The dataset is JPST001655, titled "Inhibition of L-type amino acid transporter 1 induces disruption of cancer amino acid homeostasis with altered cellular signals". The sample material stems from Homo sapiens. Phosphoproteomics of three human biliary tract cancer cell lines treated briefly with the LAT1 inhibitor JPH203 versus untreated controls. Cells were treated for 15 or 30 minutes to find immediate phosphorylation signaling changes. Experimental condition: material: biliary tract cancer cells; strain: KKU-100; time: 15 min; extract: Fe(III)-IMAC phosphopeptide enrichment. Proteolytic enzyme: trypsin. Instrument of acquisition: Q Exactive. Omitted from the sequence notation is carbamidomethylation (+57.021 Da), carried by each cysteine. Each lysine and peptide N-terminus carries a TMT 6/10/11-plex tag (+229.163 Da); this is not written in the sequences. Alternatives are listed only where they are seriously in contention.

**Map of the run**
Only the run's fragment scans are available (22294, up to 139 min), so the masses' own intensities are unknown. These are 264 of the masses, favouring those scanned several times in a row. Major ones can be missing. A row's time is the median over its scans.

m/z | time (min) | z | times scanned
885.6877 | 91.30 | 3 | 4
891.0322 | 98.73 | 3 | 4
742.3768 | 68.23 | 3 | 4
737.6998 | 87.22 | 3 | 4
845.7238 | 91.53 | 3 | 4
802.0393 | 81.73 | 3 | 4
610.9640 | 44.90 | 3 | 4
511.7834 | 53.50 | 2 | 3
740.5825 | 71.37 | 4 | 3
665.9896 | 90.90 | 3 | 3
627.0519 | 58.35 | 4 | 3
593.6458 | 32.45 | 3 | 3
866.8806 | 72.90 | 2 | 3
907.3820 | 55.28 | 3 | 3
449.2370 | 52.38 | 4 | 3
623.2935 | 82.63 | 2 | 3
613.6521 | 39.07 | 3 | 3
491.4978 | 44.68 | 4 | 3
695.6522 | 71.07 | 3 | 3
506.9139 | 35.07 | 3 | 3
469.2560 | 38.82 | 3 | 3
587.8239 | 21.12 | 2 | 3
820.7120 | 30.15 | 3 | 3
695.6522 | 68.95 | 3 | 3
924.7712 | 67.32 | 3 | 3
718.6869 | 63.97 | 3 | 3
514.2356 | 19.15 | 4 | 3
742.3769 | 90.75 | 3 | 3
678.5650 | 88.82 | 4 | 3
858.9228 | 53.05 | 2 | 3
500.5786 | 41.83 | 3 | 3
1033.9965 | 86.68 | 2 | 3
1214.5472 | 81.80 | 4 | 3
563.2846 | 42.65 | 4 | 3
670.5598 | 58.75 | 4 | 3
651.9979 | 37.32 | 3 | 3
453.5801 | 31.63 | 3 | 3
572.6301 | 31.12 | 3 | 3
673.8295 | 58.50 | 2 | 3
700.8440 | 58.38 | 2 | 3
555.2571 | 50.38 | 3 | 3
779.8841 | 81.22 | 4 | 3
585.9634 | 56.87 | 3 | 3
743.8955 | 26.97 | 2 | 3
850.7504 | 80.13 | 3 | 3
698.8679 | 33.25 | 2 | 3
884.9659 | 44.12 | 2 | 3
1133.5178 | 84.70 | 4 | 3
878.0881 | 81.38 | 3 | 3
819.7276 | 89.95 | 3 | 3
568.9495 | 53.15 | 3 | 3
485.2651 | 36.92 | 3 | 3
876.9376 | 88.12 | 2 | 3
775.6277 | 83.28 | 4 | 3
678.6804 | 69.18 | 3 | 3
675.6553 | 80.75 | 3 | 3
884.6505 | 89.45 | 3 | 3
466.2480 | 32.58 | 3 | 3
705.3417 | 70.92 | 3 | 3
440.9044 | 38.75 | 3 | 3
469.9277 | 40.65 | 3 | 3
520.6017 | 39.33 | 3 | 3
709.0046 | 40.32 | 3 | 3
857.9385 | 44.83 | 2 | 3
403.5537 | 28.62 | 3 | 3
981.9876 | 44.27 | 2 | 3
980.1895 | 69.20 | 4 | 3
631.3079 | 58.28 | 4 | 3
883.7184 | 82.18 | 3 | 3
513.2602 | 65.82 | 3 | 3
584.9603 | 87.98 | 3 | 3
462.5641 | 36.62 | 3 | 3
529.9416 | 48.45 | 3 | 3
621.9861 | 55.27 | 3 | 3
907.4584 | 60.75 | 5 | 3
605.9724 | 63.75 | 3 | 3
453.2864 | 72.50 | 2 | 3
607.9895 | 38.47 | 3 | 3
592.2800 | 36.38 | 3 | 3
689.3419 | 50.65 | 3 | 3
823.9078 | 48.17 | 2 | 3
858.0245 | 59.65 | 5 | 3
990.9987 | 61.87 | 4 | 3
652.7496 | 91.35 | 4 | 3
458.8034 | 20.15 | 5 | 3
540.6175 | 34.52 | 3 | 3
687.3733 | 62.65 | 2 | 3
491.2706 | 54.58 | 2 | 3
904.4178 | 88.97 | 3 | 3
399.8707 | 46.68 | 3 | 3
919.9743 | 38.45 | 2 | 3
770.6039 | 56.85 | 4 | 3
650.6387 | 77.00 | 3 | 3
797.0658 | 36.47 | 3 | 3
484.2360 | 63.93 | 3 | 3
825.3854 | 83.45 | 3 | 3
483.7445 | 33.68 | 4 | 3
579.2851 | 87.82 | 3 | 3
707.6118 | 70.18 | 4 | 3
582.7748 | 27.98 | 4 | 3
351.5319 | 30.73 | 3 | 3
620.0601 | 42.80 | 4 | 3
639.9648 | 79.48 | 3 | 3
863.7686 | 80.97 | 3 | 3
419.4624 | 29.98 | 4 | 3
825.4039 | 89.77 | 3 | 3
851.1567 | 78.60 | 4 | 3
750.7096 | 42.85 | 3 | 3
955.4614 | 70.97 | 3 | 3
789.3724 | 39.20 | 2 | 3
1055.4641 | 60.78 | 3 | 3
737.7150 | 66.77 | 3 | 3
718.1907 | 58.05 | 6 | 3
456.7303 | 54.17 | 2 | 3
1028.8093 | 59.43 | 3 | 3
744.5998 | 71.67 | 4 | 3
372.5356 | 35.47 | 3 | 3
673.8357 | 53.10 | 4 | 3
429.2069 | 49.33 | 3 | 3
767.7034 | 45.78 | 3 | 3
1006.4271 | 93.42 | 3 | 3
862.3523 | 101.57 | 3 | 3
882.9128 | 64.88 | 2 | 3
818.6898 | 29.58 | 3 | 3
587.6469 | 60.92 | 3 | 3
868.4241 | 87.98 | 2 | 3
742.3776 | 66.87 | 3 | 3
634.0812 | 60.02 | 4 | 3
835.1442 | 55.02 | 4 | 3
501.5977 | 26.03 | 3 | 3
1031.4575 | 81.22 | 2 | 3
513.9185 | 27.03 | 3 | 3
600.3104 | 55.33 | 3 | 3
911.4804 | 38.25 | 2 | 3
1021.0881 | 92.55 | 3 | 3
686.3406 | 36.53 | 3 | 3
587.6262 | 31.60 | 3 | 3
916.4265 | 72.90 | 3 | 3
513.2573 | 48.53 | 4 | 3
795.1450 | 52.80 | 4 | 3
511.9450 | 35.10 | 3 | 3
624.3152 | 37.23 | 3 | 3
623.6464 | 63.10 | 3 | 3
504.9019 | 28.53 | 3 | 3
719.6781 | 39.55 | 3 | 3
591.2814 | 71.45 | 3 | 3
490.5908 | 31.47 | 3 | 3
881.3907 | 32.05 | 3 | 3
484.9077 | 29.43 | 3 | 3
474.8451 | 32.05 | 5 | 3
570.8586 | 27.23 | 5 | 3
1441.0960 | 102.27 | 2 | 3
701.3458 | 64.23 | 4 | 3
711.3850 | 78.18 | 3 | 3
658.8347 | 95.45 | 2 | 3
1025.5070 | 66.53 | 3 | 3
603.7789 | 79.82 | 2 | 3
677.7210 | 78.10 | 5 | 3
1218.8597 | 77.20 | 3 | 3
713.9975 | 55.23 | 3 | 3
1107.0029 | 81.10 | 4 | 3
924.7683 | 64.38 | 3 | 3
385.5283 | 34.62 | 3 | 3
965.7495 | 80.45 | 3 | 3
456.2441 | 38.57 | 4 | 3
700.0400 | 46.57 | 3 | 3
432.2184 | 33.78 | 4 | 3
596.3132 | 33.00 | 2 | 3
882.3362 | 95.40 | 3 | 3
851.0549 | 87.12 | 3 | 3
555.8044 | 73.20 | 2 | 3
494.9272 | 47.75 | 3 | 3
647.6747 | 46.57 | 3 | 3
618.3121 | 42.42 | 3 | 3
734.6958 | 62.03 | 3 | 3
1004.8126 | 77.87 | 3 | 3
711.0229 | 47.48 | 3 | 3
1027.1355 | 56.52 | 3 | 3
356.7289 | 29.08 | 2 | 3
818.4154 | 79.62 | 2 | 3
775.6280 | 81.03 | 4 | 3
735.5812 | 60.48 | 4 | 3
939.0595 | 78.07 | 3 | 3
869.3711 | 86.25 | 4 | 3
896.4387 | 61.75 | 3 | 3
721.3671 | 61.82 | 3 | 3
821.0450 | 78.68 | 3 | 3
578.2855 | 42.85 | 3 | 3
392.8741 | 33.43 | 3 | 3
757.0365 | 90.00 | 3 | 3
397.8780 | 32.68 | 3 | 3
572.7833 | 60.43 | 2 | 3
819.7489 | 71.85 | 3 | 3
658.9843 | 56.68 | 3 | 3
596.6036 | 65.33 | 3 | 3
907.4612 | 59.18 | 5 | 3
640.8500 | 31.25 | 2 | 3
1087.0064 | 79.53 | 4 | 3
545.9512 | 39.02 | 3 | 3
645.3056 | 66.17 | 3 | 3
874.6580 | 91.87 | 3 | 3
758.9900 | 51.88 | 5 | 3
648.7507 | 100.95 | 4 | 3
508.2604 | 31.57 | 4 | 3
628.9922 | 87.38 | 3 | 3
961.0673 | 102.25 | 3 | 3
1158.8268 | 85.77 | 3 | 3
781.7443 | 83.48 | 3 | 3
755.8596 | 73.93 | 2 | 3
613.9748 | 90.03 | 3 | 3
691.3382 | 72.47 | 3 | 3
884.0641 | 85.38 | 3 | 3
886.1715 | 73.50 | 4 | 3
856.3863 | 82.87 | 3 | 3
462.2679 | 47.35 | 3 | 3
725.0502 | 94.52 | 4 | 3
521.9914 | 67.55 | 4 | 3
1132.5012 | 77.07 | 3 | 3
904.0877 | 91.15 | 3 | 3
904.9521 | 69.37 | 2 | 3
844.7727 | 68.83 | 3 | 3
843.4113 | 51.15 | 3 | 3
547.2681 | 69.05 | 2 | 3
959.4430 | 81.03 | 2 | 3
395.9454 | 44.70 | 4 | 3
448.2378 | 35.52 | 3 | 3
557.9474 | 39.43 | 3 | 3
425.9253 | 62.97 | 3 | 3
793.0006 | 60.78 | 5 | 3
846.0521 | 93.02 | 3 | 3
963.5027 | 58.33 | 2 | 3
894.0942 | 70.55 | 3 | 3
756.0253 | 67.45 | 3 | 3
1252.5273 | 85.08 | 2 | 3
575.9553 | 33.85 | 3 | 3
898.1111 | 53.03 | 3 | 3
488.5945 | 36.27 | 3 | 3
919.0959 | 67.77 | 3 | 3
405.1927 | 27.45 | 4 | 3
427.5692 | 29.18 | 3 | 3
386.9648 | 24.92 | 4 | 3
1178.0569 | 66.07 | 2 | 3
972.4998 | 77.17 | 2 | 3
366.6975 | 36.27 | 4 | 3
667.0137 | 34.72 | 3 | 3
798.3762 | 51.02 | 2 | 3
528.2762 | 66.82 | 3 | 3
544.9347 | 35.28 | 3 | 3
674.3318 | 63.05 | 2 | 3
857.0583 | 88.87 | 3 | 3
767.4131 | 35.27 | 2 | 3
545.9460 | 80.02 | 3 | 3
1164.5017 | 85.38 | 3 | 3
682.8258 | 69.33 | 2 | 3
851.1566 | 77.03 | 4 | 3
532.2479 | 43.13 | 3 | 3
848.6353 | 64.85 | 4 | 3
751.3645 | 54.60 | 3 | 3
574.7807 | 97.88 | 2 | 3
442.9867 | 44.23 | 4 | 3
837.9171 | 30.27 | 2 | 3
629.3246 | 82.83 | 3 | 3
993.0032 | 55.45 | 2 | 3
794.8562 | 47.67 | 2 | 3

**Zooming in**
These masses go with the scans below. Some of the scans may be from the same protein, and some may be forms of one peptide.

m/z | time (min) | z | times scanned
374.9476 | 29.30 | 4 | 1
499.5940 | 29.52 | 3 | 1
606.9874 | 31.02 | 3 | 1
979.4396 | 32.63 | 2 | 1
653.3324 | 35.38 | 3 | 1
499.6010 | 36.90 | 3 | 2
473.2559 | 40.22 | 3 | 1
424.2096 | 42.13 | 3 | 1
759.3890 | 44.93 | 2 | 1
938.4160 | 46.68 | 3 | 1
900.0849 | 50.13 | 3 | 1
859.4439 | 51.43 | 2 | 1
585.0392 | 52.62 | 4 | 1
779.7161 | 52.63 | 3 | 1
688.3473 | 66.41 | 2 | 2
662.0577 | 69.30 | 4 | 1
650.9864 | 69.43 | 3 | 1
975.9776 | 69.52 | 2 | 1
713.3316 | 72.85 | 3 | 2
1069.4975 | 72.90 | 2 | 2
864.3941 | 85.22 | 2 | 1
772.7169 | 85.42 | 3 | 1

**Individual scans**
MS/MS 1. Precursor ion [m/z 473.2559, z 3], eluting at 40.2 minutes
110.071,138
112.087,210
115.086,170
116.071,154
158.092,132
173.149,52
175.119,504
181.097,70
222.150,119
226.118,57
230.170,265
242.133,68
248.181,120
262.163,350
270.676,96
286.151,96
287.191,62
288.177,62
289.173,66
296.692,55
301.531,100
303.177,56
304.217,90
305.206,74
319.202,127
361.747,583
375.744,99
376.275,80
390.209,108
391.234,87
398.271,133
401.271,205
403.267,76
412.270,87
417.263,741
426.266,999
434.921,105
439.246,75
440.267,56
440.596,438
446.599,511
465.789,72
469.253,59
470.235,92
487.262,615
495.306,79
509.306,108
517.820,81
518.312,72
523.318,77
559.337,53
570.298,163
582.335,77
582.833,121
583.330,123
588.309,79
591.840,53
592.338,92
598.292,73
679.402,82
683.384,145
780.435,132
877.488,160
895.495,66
Explained peaks:
y_1 +R 175.119
y_2 +Q 303.177
y_3 +S 390.209
y_4 +P 487.262
b_1 +G 287.191
b_2²⁺ +R 222.150
b_3²⁺ +P 270.676
b_4²⁺ +P 319.202
b_5²⁺ +L 375.744
y_1-NH3 158.092
y_2-NH3 286.151
y_4-H2O 469.253
y_4-NH3 470.235
y_5-H3PO4 570.298
y_6-H3PO4 683.384
y_7-H3PO4 780.435
y_8-H3PO4 877.488
y_8-H3PO4²⁺ 439.246
b_2-NH3 426.266
b_3-NH3 523.318
b_3-NH3²⁺ 262.163
b_6-H3PO4²⁺ 417.263
b_7-H3PO4²⁺ 465.789
b_8-H3PO4²⁺ 509.306
precursor-H3PO4³⁺ 440.596
imm(R-NH3) 112.087
whole tag 230.170
Candidate sequences:
* GRPPLT(ph)PSQR - almost certain, 99%

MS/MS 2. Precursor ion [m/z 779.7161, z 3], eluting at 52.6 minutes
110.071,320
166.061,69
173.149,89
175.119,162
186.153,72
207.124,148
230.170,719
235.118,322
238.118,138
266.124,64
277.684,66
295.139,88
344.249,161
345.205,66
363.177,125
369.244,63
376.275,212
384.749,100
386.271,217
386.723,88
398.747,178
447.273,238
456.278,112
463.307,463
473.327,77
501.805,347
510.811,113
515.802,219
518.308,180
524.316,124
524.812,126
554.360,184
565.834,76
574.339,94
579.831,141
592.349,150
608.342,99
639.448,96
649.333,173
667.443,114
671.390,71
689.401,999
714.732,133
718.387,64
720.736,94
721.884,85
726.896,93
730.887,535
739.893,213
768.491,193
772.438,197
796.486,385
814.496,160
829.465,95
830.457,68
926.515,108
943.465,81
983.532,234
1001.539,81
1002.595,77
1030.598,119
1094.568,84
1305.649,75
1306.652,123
Explained peaks:
y_1 +K 376.275
y_2 +S 463.307
y_3 +E 592.349
y_4 +P 689.401
y_4²⁺ 345.205
b_1 +R 386.271
y_3-H2O 574.339
y_4-H2O 671.390
y_5-H3PO4 772.438
y_5-H3PO4²⁺ 386.723
y_6-H3PO4 829.465
y_7-H3PO4 926.515
y_8-H3PO4 983.532
b_3-H3PO4 554.360
b_3-H3PO4²⁺ 277.684
b_4-H3PO4 667.443
b_5-H3PO4 796.486
b_5-H3PO4²⁺ 398.747
b_6-H3PO4²⁺ 447.273
b_7-H3PO4 1030.598
b_7-H3PO4²⁺ 515.802
b_8-H3PO4²⁺ 579.831
b_9-H3PO4²⁺ 608.342
internal PH-CO 207.124
internal PH 235.118
internal HQ 266.124
internal PHQ 363.177
imm(H) 110.071
whole tag 230.170
Candidate sequences:
* RVS(ph)LEPHQGPGT(ph)PESK - almost certain, 99%

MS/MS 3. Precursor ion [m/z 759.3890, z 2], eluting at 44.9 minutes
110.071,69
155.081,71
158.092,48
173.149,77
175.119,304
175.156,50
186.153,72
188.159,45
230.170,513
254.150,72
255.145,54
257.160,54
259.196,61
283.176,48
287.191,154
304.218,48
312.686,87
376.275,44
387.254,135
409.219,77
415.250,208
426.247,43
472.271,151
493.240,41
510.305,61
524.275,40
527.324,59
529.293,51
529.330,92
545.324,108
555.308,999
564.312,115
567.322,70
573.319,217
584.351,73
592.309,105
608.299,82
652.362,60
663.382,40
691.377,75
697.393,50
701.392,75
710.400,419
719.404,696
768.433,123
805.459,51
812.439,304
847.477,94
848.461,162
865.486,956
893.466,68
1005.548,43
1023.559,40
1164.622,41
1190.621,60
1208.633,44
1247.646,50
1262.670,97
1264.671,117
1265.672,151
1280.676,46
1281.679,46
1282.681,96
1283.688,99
Explained peaks:
y_1 +R 175.119
y_5 527.324
y_6 +G 584.351
y_8 +PS 768.433
y_9 +P 865.486
b_1 +G 287.191
b_2 +Q 415.250
b_3 +G 472.271
y_1-NH3 158.092
y_2-NH3 257.160
y_5-NH3 510.305
y_6-NH3 567.322
y_9-H2O 847.477
y_9-NH3 848.461
y_11-H3PO4 1005.548
b_4-H3PO4 555.308
b_5-H3PO4 652.362
b_8-H3PO4 893.466
a_1 259.196
a_2 387.254
precursor-H3PO4²⁺ 710.400
internal GP 155.081
internal PGV 254.150
internal PPSGPG 493.240
whole tag 230.170
Candidate sequences:
* GQGT(ph)PPSGPGVVR - almost certain, 99%

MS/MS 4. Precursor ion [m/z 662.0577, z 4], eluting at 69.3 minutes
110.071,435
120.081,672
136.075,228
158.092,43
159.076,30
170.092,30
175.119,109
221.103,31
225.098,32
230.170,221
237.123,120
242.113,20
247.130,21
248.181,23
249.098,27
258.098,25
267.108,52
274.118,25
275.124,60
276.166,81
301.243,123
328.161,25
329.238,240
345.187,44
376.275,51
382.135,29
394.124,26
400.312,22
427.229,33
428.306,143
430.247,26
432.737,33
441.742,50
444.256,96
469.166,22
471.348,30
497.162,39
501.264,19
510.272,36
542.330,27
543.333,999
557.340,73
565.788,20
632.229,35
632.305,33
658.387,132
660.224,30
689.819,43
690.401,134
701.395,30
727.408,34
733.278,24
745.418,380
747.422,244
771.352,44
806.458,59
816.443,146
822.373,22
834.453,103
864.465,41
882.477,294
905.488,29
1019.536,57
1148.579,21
Explained peaks:
y_1 +R 175.119
y_2 +T 276.166
y_5²⁺ +LVS(ph) 328.161
b_1 +V 329.238
b_2 +V 428.306
b_3 +D 543.333
b_4 +F 690.401
b_5 +G 747.422
b_6 +S 834.453
b_7 +A 905.488
y_1-NH3 158.092
y_3-H3PO4 345.187
y_4-H3PO4 444.256
y_5-H3PO4 557.340
y_6-H3PO4 658.387
y_7-H3PO4 745.418
y_8-H3PO4 882.477
y_8-H3PO4²⁺ 441.742
y_9-H3PO4 1019.536
y_9-H3PO4²⁺ 510.272
y_10-H3PO4 1148.579
y_11-H3PO4²⁺ 632.305
y_12-H3PO4²⁺ 689.819
y_13-H3PO4²⁺ 771.352
b_6-H2O 816.443
a_1 301.243
a_2 400.312
a_6 806.458
internal SA 159.076
internal HS 225.098
internal HH-CO 247.130
internal EH-H2O 249.098
internal EH 267.108
internal HH 275.124
internal DEH 382.135
internal YDD 394.124
internal DDEH 497.162
imm(H) 110.071
imm(F) 120.081
imm(Y) 136.075
whole tag 230.170
Candidate sequences:
* VVDFGSATYDDEHHSTLVS(ph)TR - highly likely, 95%
* VVDFGSATYDDEHHSTLVST(ph)R - less likely, 5%
The peaks do not settle the modification site.

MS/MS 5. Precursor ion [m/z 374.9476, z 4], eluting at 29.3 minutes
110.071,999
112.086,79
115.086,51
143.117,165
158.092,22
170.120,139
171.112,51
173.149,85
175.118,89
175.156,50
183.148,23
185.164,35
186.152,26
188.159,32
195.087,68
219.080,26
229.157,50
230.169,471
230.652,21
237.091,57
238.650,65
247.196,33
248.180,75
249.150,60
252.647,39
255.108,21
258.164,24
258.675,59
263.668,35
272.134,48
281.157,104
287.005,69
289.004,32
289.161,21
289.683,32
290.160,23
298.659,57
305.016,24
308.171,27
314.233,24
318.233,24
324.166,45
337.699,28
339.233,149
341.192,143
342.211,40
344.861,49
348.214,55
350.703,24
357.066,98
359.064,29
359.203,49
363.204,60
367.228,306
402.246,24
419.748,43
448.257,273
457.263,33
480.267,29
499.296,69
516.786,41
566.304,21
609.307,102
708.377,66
Explained peaks:
y_1 +R 175.118
b_1 +H 367.228
b_2²⁺ +H 252.647
b_3²⁺ +G 281.157
b_4²⁺ +L 337.699
y_1-NH3 158.092
y_3-H3PO4 341.192
y_4-H3PO4²⁺ 249.150
y_6-H3PO4²⁺ 363.204
y_7-H3PO4²⁺ 419.748
y_8-H3PO4²⁺ 448.257
y_9-H3PO4²⁺ 516.786
a_1 339.233
internal GL-CO 143.117
internal GL 171.112
internal HG 195.087
internal HGL 308.171
imm(H) 110.071
imm(R-NH3) 112.086
whole tag 230.169
Candidate sequences:
* HHGLVERPS(ph)R - almost certain, 99%

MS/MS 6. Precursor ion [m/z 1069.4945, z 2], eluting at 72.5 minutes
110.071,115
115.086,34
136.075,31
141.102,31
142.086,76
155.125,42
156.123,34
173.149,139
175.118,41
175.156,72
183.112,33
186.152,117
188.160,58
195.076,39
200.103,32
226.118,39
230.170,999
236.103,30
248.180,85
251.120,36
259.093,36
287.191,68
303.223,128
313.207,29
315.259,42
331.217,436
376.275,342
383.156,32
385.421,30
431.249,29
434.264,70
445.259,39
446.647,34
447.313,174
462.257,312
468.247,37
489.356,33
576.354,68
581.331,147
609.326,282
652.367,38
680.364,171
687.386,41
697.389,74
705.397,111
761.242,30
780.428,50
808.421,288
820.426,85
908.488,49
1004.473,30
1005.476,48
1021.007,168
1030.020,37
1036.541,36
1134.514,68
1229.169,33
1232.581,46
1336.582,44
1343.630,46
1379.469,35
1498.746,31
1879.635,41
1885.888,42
Explained peaks:
y_1 +K 376.275
y_2 +A 447.313
y_3 +E 576.354
y_4 +E 705.397
y_5 +D 820.426
b_1 +T 331.217
b_2 +M 462.257
b_3 +F 609.326
b_4 +A 680.364
b_5 +Q 808.421
b_7 +VE 1036.541
y_4-H2O 687.386
y_7-H3PO4 1004.473
y_9-H3PO4 1232.581
a_1 303.223
a_2 434.264
a_3 581.331
a_4 652.367
a_5 780.428
internal AQ 200.103
internal EE 259.093
whole tag 230.170
Candidate sequences:
* TMFAQVES(ph)DDEEAK - almost certain, 99%

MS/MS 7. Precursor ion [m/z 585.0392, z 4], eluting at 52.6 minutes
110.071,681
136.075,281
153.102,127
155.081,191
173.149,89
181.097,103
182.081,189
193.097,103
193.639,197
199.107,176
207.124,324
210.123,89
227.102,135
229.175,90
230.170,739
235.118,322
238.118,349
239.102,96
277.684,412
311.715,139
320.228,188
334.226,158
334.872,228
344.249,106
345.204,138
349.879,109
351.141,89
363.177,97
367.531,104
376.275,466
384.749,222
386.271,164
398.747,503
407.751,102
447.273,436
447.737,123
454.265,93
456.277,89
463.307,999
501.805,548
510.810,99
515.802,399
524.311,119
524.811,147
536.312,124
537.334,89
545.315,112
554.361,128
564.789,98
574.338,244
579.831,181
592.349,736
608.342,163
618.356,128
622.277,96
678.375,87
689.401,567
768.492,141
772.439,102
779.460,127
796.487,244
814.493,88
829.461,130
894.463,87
Same neutral mass as scan 2, at another charge and at about the same time. The peaks in common include scan 2's b_1, y_1, y_2, y_3, y_4 and y_4²⁺.
Explained peaks:
y_1 +K 376.275
y_2 +S 463.307
y_3 +E 592.349
y_4 +P 689.401
y_4²⁺ 345.204
b_1 +R 386.271
b_1²⁺ 193.639
b_5 894.463
b_5²⁺ 447.737
b_7²⁺ +PH 564.789
y_3-H2O 574.338
y_5-H3PO4 772.439
y_6-H3PO4 829.461
b_3-H3PO4 554.361
b_3-H3PO4²⁺ 277.684
b_4-H3PO4²⁺ 334.226
b_5-H3PO4 796.487
b_5-H3PO4²⁺ 398.747
b_6-H3PO4²⁺ 447.273
b_7-H3PO4²⁺ 515.802
b_8-H3PO4²⁺ 579.831
b_9-H3PO4²⁺ 608.342
internal GP 155.081
internal EP-CO 199.107
internal PH-CO 207.124
internal EP 227.102
internal PH 235.118
internal PHQ 363.177
imm(H) 110.071
whole tag 230.170
Candidate sequences:
* RVS(ph)LEPHQGPGT(ph)PESK - almost certain, 99%

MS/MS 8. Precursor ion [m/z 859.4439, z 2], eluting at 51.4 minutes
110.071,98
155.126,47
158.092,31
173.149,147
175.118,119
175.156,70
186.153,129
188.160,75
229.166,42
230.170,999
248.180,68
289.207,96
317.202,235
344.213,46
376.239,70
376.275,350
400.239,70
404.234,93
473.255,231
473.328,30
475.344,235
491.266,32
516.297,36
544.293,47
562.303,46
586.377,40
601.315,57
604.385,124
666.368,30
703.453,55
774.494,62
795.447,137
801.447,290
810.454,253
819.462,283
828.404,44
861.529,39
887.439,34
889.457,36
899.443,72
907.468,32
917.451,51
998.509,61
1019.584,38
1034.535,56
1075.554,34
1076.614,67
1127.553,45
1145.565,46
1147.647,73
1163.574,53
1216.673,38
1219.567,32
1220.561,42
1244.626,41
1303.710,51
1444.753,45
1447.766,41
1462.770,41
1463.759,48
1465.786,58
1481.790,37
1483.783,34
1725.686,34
Explained peaks:
y_1 +K 376.275
y_2 +V 475.344
y_3 +E 604.385
y_4 +V 703.453
y_5 +A 774.494
y_6 +S 861.529
y_8 +GT 1019.584
y_9 +G 1076.614
y_10 +A 1147.647
b_1 +S 317.202
b_2 +S 404.234
y_3-H2O 586.377
y_11-H3PO4 1216.673
y_12-H3PO4 1303.710
b_3-H3PO4 473.255
b_4-H3PO4 544.293
b_5-H3PO4 601.315
b_9-H3PO4 917.451
b_11-H3PO4 1145.565
b_12-H3PO4 1244.626
a_1 289.207
a_2 376.239
precursor-H3PO4²⁺ 810.454
whole tag 230.170
Candidate sequences:
* SSS(ph)AGGTSAVEVK - almost certain, 98%

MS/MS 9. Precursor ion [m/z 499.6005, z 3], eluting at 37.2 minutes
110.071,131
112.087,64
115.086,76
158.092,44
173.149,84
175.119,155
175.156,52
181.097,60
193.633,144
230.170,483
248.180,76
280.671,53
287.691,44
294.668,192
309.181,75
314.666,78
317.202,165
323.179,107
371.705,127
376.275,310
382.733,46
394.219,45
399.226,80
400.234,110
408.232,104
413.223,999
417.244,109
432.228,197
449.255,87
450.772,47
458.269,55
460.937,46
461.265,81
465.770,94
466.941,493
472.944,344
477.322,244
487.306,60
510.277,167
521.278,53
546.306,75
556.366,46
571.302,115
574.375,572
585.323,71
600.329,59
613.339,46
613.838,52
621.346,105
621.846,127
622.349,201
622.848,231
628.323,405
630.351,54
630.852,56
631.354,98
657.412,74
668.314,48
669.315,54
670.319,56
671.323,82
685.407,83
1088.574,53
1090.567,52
Explained peaks:
y_1 +K 376.275
y_2 +T 477.322
y_3 +P 574.375
y_3²⁺ 287.691
b_1 +S 317.202
b_2 +D 432.228
b_3²⁺ +R 294.668
b_4²⁺ +G 323.179
b_5²⁺ +P 371.705
y_3-H2O 556.366
y_4-H3PO4 657.412
b_3-NH3 571.302
b_4-NH3 628.323
b_4-NH3²⁺ 314.666
b_6-H3PO4²⁺ 413.223
precursor-H3PO4³⁺ 466.941
imm(R-NH3) 112.087
whole tag 230.170
Candidate sequences:
* SDRGPT(ph)PTK - almost certain, 99%

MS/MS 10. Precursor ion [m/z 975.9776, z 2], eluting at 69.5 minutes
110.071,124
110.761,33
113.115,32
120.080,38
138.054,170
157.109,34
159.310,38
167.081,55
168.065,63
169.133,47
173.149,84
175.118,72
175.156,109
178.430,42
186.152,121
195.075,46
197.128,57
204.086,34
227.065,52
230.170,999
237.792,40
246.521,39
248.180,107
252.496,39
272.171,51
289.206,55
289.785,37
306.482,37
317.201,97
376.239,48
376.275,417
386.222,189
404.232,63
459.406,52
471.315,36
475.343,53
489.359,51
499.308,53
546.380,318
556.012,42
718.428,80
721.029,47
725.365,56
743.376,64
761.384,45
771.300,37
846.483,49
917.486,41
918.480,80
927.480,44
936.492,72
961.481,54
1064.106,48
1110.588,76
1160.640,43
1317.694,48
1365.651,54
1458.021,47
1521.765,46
Explained peaks:
y_1 +K 376.275
y_2 +L 489.359
y_3 +G 546.380
y_5 +GD 718.428
y_7 +GA 846.483
b_1 +S 317.201
b_2 +S 404.232
b_5 +LED 761.384
y_12-H3PO4²⁺ 725.365
b_2-H2O 386.222
b_3-H2O 499.308
b_5-H2O 743.376
a_1 289.206
a_2 376.239
whole tag 230.170
Candidate sequences:
* SSLEDT(ph)YGAGDGLK - about even, 50%
* SSLEDTY(ph)GAGDGLK - less likely, 35%
* SS(ph)LEDTYGAGDGLK - less likely, 15%
The peaks do not settle the modification site.

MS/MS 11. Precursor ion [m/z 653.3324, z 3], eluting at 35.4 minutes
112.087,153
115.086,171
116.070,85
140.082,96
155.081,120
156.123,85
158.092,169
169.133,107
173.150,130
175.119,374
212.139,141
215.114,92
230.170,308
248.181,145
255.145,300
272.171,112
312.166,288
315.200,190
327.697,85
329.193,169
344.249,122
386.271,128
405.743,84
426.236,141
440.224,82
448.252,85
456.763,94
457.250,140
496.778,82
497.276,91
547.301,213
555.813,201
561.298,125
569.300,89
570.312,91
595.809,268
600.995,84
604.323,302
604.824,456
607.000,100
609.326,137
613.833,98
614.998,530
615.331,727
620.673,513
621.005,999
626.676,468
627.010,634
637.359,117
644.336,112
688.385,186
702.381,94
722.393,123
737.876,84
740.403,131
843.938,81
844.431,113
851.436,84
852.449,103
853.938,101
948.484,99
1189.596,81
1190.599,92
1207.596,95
Explained peaks:
y_1 +R 175.119
y_2 +P 272.171
y_3 +G 329.193
y_4 +Q 457.250
b_1 +R 386.271
b_6²⁺ 456.763
y_1-NH3 158.092
y_2-NH3 255.145
y_3-NH3 312.166
y_4-NH3 440.224
y_7-H3PO4 722.393
y_8-H3PO4 851.436
y_9-H3PO4 948.484
y_12-H3PO4 1189.596
y_14-H3PO4²⁺ 737.876
b_3-NH3²⁺ 327.697
b_6-NH3²⁺ 448.252
b_7-NH3²⁺ 496.778
b_8-NH3²⁺ 561.298
b_9-H3PO4²⁺ 604.323
b_11-H3PO4²⁺ 702.381
precursor-H3PO4³⁺ 620.673
imm(R-NH3) 112.087
whole tag 230.170
b_7-NH3²⁺ M+1 497.276
precursor-H3PO4³⁺ M+1 621.005
y_12-H3PO4 M+1 1190.599
Candidate sequences:
* RERPSGPES(ph)PVQGPR - almost certain, 98%

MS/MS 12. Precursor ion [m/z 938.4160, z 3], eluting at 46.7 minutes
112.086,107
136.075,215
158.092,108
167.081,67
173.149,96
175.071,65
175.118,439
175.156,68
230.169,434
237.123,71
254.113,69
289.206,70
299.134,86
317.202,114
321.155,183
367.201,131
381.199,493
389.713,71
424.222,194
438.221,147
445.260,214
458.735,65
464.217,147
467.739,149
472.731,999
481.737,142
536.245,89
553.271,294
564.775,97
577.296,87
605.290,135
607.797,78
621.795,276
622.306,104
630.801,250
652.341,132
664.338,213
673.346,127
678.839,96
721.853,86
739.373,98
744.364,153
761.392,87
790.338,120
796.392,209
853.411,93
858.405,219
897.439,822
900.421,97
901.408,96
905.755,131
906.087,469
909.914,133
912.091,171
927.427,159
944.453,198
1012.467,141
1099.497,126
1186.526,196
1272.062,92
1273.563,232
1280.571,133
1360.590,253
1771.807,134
Explained peaks:
y_1 +R 175.118
y_5 553.271
y_6 +V 652.341
y_7 +S 739.373
y_8 +G 796.392
y_9 +T 897.439
y_10 +D 1012.467
y_11 +S 1099.497
y_12 +S 1186.526
y_13 +S 1273.563
y_14 +S 1360.590
y_18 1771.807
b_1 +S 317.202
b_2 +Q 445.260
b_3 +C 605.290
b_4 +R 761.392
b_4²⁺ 381.199
b_5²⁺ +N 438.221
y_1-NH3 158.092
y_2-NH3 321.155
y_5-NH3 536.245
b_4-NH3 744.364
b_5-NH3 858.405
b_6-H3PO4 944.453
b_6-H3PO4²⁺ 472.731
b_8-H3PO4²⁺ 564.775
b_9-H3PO4²⁺ 621.795
b_11-H3PO4²⁺ 721.853
b_15-H3PO4²⁺ 909.914
a_1 289.206
a_3 577.296
precursor-H3PO4³⁺ 905.755
internal SS 175.071
internal PSN 299.134
imm(R-NH3) 112.086
imm(Y) 136.075
whole tag 230.169
Candidate sequences:
* SQCRNS(ph)PSNLSSSSDTGSVGGTYR - almost certain, 98%

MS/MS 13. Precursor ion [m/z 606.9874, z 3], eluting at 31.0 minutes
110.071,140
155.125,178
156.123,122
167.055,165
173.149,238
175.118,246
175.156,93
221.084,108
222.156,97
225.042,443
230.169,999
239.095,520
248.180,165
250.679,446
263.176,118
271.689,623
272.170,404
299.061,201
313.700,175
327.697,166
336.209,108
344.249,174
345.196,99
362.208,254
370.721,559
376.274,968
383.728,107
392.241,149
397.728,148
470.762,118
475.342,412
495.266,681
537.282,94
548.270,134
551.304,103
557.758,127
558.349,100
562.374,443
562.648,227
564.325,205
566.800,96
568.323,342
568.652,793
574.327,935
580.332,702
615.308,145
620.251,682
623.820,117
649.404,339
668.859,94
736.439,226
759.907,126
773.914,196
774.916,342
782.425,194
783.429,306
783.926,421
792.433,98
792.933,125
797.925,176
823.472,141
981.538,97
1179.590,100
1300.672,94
Explained peaks:
y_1 +K 376.274
y_2 +V 475.342
y_3 +S 562.374
y_4 +S 649.404
y_5 +S 736.439
y_6 +S 823.472
y_8 +AS 981.538
b_2²⁺ +RR 271.689
b_3²⁺ +E 336.209
b_2-NH3²⁺ 263.176
b_3-NH3²⁺ 327.697
b_4-H3PO4²⁺ 370.721
b_10-H3PO4²⁺ 623.820
precursor-H3PO4³⁺ 574.327
whole tag 230.169
Candidate sequences:
* RRES(ph)ASSSSSVK - highly likely, 95%

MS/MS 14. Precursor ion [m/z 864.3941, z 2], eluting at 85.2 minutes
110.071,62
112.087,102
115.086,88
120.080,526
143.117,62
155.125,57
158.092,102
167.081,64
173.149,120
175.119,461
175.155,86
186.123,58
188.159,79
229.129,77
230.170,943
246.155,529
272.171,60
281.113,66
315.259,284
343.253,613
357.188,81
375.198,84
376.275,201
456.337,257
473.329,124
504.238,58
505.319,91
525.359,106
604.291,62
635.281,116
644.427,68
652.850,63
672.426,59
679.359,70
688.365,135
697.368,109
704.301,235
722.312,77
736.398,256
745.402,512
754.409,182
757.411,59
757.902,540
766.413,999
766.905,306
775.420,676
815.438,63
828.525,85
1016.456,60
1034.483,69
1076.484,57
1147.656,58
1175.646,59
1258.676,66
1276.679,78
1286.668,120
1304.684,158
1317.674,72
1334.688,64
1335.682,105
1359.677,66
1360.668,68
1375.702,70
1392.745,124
Explained peaks:
y_1 +R 175.119
y_2 +A 246.155
y_3 +E 375.198
y_4 +E 504.238
y_5 +M 635.281
b_1 +L 343.253
b_2 +L 456.337
y_1-NH3 158.092
y_2-NH3 229.129
y_3-H2O 357.188
y_6-H3PO4 704.301
b_3-H3PO4 525.359
b_4-H3PO4 672.426
b_5-H3PO4 828.525
b_6-NH3 1076.484
a_1 315.259
imm(R-NH3) 112.087
imm(F) 120.080
whole tag 230.170
Candidate sequences:
* LLS(ph)FRS(ph)MEEAR - almost certain, 99%

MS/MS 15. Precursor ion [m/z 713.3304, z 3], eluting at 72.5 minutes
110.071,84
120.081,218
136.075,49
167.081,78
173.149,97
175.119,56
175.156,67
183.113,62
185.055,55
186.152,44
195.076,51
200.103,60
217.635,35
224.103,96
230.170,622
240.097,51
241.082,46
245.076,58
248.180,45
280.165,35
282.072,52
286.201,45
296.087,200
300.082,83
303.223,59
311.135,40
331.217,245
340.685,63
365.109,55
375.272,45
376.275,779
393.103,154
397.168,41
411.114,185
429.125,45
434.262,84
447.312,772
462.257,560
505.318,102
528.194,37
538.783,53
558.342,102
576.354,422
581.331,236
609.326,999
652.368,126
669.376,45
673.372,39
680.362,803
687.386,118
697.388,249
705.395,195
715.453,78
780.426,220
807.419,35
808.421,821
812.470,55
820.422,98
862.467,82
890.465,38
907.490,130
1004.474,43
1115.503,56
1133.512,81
Same neutral mass as scan 6, at another charge and at about the same time. Recurring here: that scan's b_3, b_4, b_5, y_1, y_2, y_3, y_4 and y_5.
Explained peaks:
y_1 +K 376.275
y_2 +A 447.312
y_3 +E 576.354
y_4 +E 705.395
y_5 +D 820.422
b_1 +T 331.217
b_2 +M 462.257
b_3 +F 609.326
b_4 +A 680.362
b_5 +Q 808.421
b_6 +V 907.490
y_3-H2O 558.342
y_3-NH3²⁺ 280.165
y_4-H2O 687.386
y_7-H3PO4 1004.474
y_8-H3PO4 1133.512
b_6-NH3 890.465
a_1 303.223
a_2 434.262
a_3 581.331
a_4 652.368
a_5 780.426
internal AQ 200.103
internal DE 245.076
imm(F) 120.081
whole tag 230.170
Candidate sequences:
* TMFAQVES(ph)DDEEAK - almost certain, 99%

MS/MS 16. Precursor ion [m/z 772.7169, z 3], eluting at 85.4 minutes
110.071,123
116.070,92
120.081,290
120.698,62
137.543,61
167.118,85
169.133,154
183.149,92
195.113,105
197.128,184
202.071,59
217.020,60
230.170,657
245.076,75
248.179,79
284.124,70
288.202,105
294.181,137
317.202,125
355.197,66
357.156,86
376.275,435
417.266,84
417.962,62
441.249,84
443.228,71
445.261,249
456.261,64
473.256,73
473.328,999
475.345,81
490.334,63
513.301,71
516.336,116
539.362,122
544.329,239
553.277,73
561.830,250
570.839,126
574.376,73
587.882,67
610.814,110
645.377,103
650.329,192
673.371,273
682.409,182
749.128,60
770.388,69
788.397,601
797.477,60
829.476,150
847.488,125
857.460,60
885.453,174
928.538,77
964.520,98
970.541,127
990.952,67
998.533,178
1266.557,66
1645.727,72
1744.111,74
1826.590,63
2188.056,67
Explained peaks:
y_1 +K 376.275
y_2 +P 473.328
b_1 +S 317.202
b_2 +Q 445.261
b_3 +V 544.329
b_4 +E 673.371
b_5 +D 788.397
b_6 +P 885.453
b_7 +L 998.533
y_9-H3PO4²⁺ 610.814
b_5-H2O 770.388
a_2 417.266
a_3 516.336
a_4 645.377
a_6 857.460
a_7 970.541
internal PP-CO 167.118
internal PV-CO 169.133
internal PP 195.113
internal PV 197.128
internal ED 245.076
internal PPV 294.181
internal PPVF 441.249
imm(F) 120.081
whole tag 230.170
Candidate sequences:
* SQVEDPLPPVFS(ph)GT(ph)PK - almost certain, 99%

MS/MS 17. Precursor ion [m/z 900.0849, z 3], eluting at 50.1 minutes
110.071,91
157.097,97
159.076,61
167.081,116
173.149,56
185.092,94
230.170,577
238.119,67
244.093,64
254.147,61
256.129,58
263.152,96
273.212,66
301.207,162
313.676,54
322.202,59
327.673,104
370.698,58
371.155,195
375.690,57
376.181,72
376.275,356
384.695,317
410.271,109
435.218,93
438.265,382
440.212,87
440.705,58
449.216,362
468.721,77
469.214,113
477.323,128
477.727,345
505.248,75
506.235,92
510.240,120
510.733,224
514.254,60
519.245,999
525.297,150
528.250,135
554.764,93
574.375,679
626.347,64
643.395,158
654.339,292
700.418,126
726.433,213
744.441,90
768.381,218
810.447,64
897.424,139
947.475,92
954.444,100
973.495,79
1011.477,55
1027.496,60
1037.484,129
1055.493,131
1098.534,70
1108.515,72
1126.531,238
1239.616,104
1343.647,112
Explained peaks:
y_1 +K 376.275
y_2 +T 477.323
y_3 +P 574.375
b_1 +A 301.207
b_2 +H 438.265
b_3 +S 525.297
b_3²⁺ 263.152
b_4 +E 654.339
b_4²⁺ 327.673
b_5 +N 768.381
b_5²⁺ 384.695
b_6 +E 897.424
b_6²⁺ 449.216
b_7 +G 954.444
b_7²⁺ 477.727
b_8 +T 1055.493
b_8²⁺ 528.250
b_9 +A 1126.531
b_10 +L 1239.616
y_4-H3PO4 643.395
y_4-H3PO4²⁺ 322.202
y_5-H3PO4 744.441
b_3-H2O²⁺ 254.147
b_5-H2O²⁺ 375.690
b_5-NH3²⁺ 376.181
b_6-H2O²⁺ 440.212
b_6-NH3²⁺ 440.705
b_7-H2O²⁺ 468.721
b_7-NH3²⁺ 469.214
b_8-H2O 1037.484
b_8-H2O²⁺ 519.245
b_9-H2O 1108.515
b_9-H2O²⁺ 554.764
a_1 273.212
a_2 410.271
a_4 626.347
a_8 1027.496
a_9 1098.534
internal PS-CO 157.097
internal GT 159.076
internal PS-H2O 167.081
internal PS 185.092
internal PSA-H2O 238.119
internal EN 244.093
internal PSA 256.129
internal PSAD 371.155
imm(H) 110.071
whole tag 230.170
Candidate sequences:
* AHSENEGTALPSADSCTS(ph)PTK - almost certain, 98%

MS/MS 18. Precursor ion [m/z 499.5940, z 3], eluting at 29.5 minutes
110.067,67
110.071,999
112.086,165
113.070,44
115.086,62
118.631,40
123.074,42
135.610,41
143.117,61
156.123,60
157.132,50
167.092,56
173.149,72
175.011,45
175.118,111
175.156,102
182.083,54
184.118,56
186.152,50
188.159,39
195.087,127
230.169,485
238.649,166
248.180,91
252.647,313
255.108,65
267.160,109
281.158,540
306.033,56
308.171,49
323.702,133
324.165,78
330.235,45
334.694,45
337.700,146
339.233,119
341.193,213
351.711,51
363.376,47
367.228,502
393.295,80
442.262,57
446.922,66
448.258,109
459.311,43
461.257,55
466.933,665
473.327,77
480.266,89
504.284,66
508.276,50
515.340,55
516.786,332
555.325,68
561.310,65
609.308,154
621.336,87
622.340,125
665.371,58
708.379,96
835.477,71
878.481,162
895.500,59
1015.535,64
The same neutral mass as scan 5, in a different charge state and at about the same time. The peaks in common include scan 5's b_1, b_2²⁺, b_3²⁺, b_4²⁺ and y_1.
Explained peaks:
y_1 +R 175.118
b_1 +H 367.228
b_1²⁺ 184.118
b_2 +H 504.284
b_2²⁺ 252.647
b_3 +G 561.310
b_3²⁺ 281.158
b_4²⁺ +L 337.700
y_3-H3PO4 341.193
y_8-H3PO4 895.500
y_8-H3PO4²⁺ 448.258
y_9-H3PO4²⁺ 516.786
a_1 339.233
precursor-H3PO4³⁺ 466.933
internal HG-CO 167.092
internal HG 195.087
internal HGL 308.171
imm(H) 110.071
imm(R-NH3) 112.086
whole tag 230.169
Candidate sequences:
* HHGLVERPS(ph)R - almost certain, 99%

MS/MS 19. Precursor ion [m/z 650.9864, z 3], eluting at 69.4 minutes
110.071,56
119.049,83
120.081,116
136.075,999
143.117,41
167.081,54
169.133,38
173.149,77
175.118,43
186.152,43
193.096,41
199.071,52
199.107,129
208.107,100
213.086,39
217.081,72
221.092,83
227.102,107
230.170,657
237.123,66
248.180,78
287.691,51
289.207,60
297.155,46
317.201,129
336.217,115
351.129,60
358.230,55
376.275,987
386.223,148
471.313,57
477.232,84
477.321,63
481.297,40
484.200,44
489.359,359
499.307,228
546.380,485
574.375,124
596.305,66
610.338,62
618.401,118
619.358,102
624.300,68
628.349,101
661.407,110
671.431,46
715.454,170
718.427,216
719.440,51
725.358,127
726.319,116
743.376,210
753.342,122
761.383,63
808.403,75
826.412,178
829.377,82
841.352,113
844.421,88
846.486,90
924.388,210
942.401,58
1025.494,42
Explained peaks:
y_1 +K 376.275
y_2 +L 489.359
y_3 +G 546.380
y_4 +D 661.407
y_5 +G 718.427
y_7 +GA 846.486
b_1 +S 317.201
b_2 +S(ph) 484.200
b_4 +LE 726.319
b_5 +D 841.352
b_6 +T 942.401
b_2-H3PO4 386.223
b_3-H3PO4 499.307
b_4-H3PO4 628.349
b_5-H3PO4 743.376
b_6-H3PO4 844.421
b_6-H2O 924.388
a_1 289.207
internal YG-CO 193.096
internal DT-H2O 199.071
internal DT 217.081
internal YG 221.092
imm(Y) 136.075
whole tag 230.170
Candidate sequences:
* SS(ph)LEDTYGAGDGLK - almost certain, 98%

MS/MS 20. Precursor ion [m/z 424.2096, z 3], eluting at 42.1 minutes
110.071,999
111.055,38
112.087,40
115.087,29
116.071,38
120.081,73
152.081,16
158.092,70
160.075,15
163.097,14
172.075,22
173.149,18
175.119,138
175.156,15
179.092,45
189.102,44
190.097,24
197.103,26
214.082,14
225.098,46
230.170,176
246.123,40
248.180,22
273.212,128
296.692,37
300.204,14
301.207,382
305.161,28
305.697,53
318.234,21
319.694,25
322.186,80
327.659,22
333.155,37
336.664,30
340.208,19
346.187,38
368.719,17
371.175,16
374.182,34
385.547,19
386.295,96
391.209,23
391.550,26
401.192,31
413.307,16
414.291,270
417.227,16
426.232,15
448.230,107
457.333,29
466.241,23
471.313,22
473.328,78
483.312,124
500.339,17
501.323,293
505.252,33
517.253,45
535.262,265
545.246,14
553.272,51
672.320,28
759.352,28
Explained peaks:
y_1 +R 175.119
y_2 +F 322.186
b_1 +A 301.207
b_2 +I 414.291
b_3 +S 501.323
b_4²⁺ +H 319.694
y_1-NH3 158.092
y_2-NH3 305.161
y_3-H3PO4 391.209
y_4-H3PO4 448.230
y_5-H3PO4 535.262
y_6-H3PO4 672.320
y_6-H3PO4²⁺ 336.664
y_7-H3PO4 759.352
b_3-H2O 483.312
b_7-H3PO4²⁺ 426.232
a_1 273.212
a_2 386.295
a_3 473.328
precursor-H3PO4³⁺ 391.550
internal SH-CO 197.103
internal SH 225.098
imm(H) 110.071
imm(R-NH3) 112.087
imm(F) 120.081
whole tag 230.170
Candidate sequences:
* AISHSGS(ph)FR - more likely than not, 70%
* AISHS(ph)GSFR - less likely, 30%
The peaks do not settle the modification site.

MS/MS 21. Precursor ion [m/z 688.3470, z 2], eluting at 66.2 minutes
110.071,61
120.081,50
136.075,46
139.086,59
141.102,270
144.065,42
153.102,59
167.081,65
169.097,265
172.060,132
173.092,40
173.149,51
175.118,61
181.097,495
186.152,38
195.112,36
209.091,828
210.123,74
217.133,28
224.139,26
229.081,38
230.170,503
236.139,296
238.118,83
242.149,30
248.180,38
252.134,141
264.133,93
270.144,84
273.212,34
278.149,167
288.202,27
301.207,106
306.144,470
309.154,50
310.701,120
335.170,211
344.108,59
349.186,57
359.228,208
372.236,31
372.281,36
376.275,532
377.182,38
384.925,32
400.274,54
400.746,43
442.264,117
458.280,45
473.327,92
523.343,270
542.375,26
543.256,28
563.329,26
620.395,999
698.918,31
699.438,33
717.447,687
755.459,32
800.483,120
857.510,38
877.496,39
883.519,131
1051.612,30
Explained peaks: no ion series assigned
Candidate sequences: no peptide assigned

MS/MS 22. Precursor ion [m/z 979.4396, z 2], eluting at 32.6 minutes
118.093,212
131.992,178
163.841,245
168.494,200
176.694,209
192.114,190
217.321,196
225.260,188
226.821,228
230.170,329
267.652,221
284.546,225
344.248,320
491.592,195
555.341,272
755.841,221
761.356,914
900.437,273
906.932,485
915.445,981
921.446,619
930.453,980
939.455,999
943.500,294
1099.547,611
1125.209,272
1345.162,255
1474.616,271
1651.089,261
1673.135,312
Explained peaks:
y_9 761.356
b_7 943.500
y_17-H3PO4 1474.616
b_3-NH3 555.341
b_9-H3PO4 1099.547
precursor-H3PO4²⁺ 930.453
whole tag 230.170
Candidate sequences:
* RSVCPGGSS(ph)PGSSSGGGR - about even, 60%
* another sequence or form - about even, 40%

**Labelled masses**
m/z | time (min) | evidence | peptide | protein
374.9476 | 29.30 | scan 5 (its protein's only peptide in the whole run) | HHGLVERPS(ph)R | CRTC3 (rests on one peptide)
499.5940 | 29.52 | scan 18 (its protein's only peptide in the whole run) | HHGLVERPS(ph)R | CRTC3 (rests on one peptide)
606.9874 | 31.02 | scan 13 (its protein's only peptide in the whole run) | RRES(ph)ASSSSSVK | DMAP1 (rests on one peptide)
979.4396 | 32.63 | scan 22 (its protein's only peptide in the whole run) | RSVCPGGSS(ph)PGSSSGGGR (uncertain) | SOWAHC, if the peptide is right (rests on one peptide)
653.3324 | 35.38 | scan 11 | RERPSGPES(ph)PVQGPR | KMT2B
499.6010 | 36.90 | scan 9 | SDRGPT(ph)PTK | SIPA1L1
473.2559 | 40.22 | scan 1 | GRPPLT(ph)PSQR | KMT2B
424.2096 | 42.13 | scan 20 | AISHSGS(ph)FR (site uncertain) | NAV3
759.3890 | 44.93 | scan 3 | GQGT(ph)PPSGPGVVR | KMT2B
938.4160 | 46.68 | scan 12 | SQCRNS(ph)PSNLSSSSDTGSVGGTYR | SIPA1L1
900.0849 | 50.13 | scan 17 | AHSENEGTALPSADSCTS(ph)PTK | NAV3
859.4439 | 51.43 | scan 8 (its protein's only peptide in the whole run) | SSS(ph)AGGTSAVEVK | RFX7 (rests on one peptide)
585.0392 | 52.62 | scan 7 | RVS(ph)LEPHQGPGT(ph)PESK | NUMA1
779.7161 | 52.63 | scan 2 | RVS(ph)LEPHQGPGT(ph)PESK | NUMA1
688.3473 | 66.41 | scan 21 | not assigned | -
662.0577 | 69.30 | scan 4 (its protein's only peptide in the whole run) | VVDFGSATYDDEHHSTLVS(ph)TR (site uncertain) | CLK1 (or a close relative) (rests on one peptide)
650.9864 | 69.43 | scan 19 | SS(ph)LEDTYGAGDGLK | IQSEC2
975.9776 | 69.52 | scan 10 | SSLEDT(ph)YGAGDGLK (site uncertain) | IQSEC2
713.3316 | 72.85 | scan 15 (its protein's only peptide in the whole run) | TMFAQVES(ph)DDEEAK | WDR70 (rests on one peptide)
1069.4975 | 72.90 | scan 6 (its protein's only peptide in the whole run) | TMFAQVES(ph)DDEEAK | WDR70 (rests on one peptide)
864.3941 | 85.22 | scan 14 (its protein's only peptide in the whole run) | LLS(ph)FRS(ph)MEEAR | ZZEF1 (rests on one peptide)
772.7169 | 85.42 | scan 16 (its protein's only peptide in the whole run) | SQVEDPLPPVFS(ph)GT(ph)PK | MAPK7 (rests on one peptide)

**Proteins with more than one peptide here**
- Scans 1, 3 and 11: 3 peptides of Histone-lysine N-methyltransferase 2B (KMT2B, Q9UMN6). These scans cover residues 470-479, 853-867 and 2080-2092 of its 2715 residues.
- Scans 9 and 12: 2 peptides of Signal-induced proliferation-associated 1-like protein 1 (SIPA1L1, O43166). These scans cover residues 234-242 and 1144-1167 of its 1804 residues.
- Scans 17 and 20: 2 peptides of Neuron navigator 3 (NAV3, Q8IVL0). These scans cover residues 637-657 and 1530-1538 of its 2385 residues.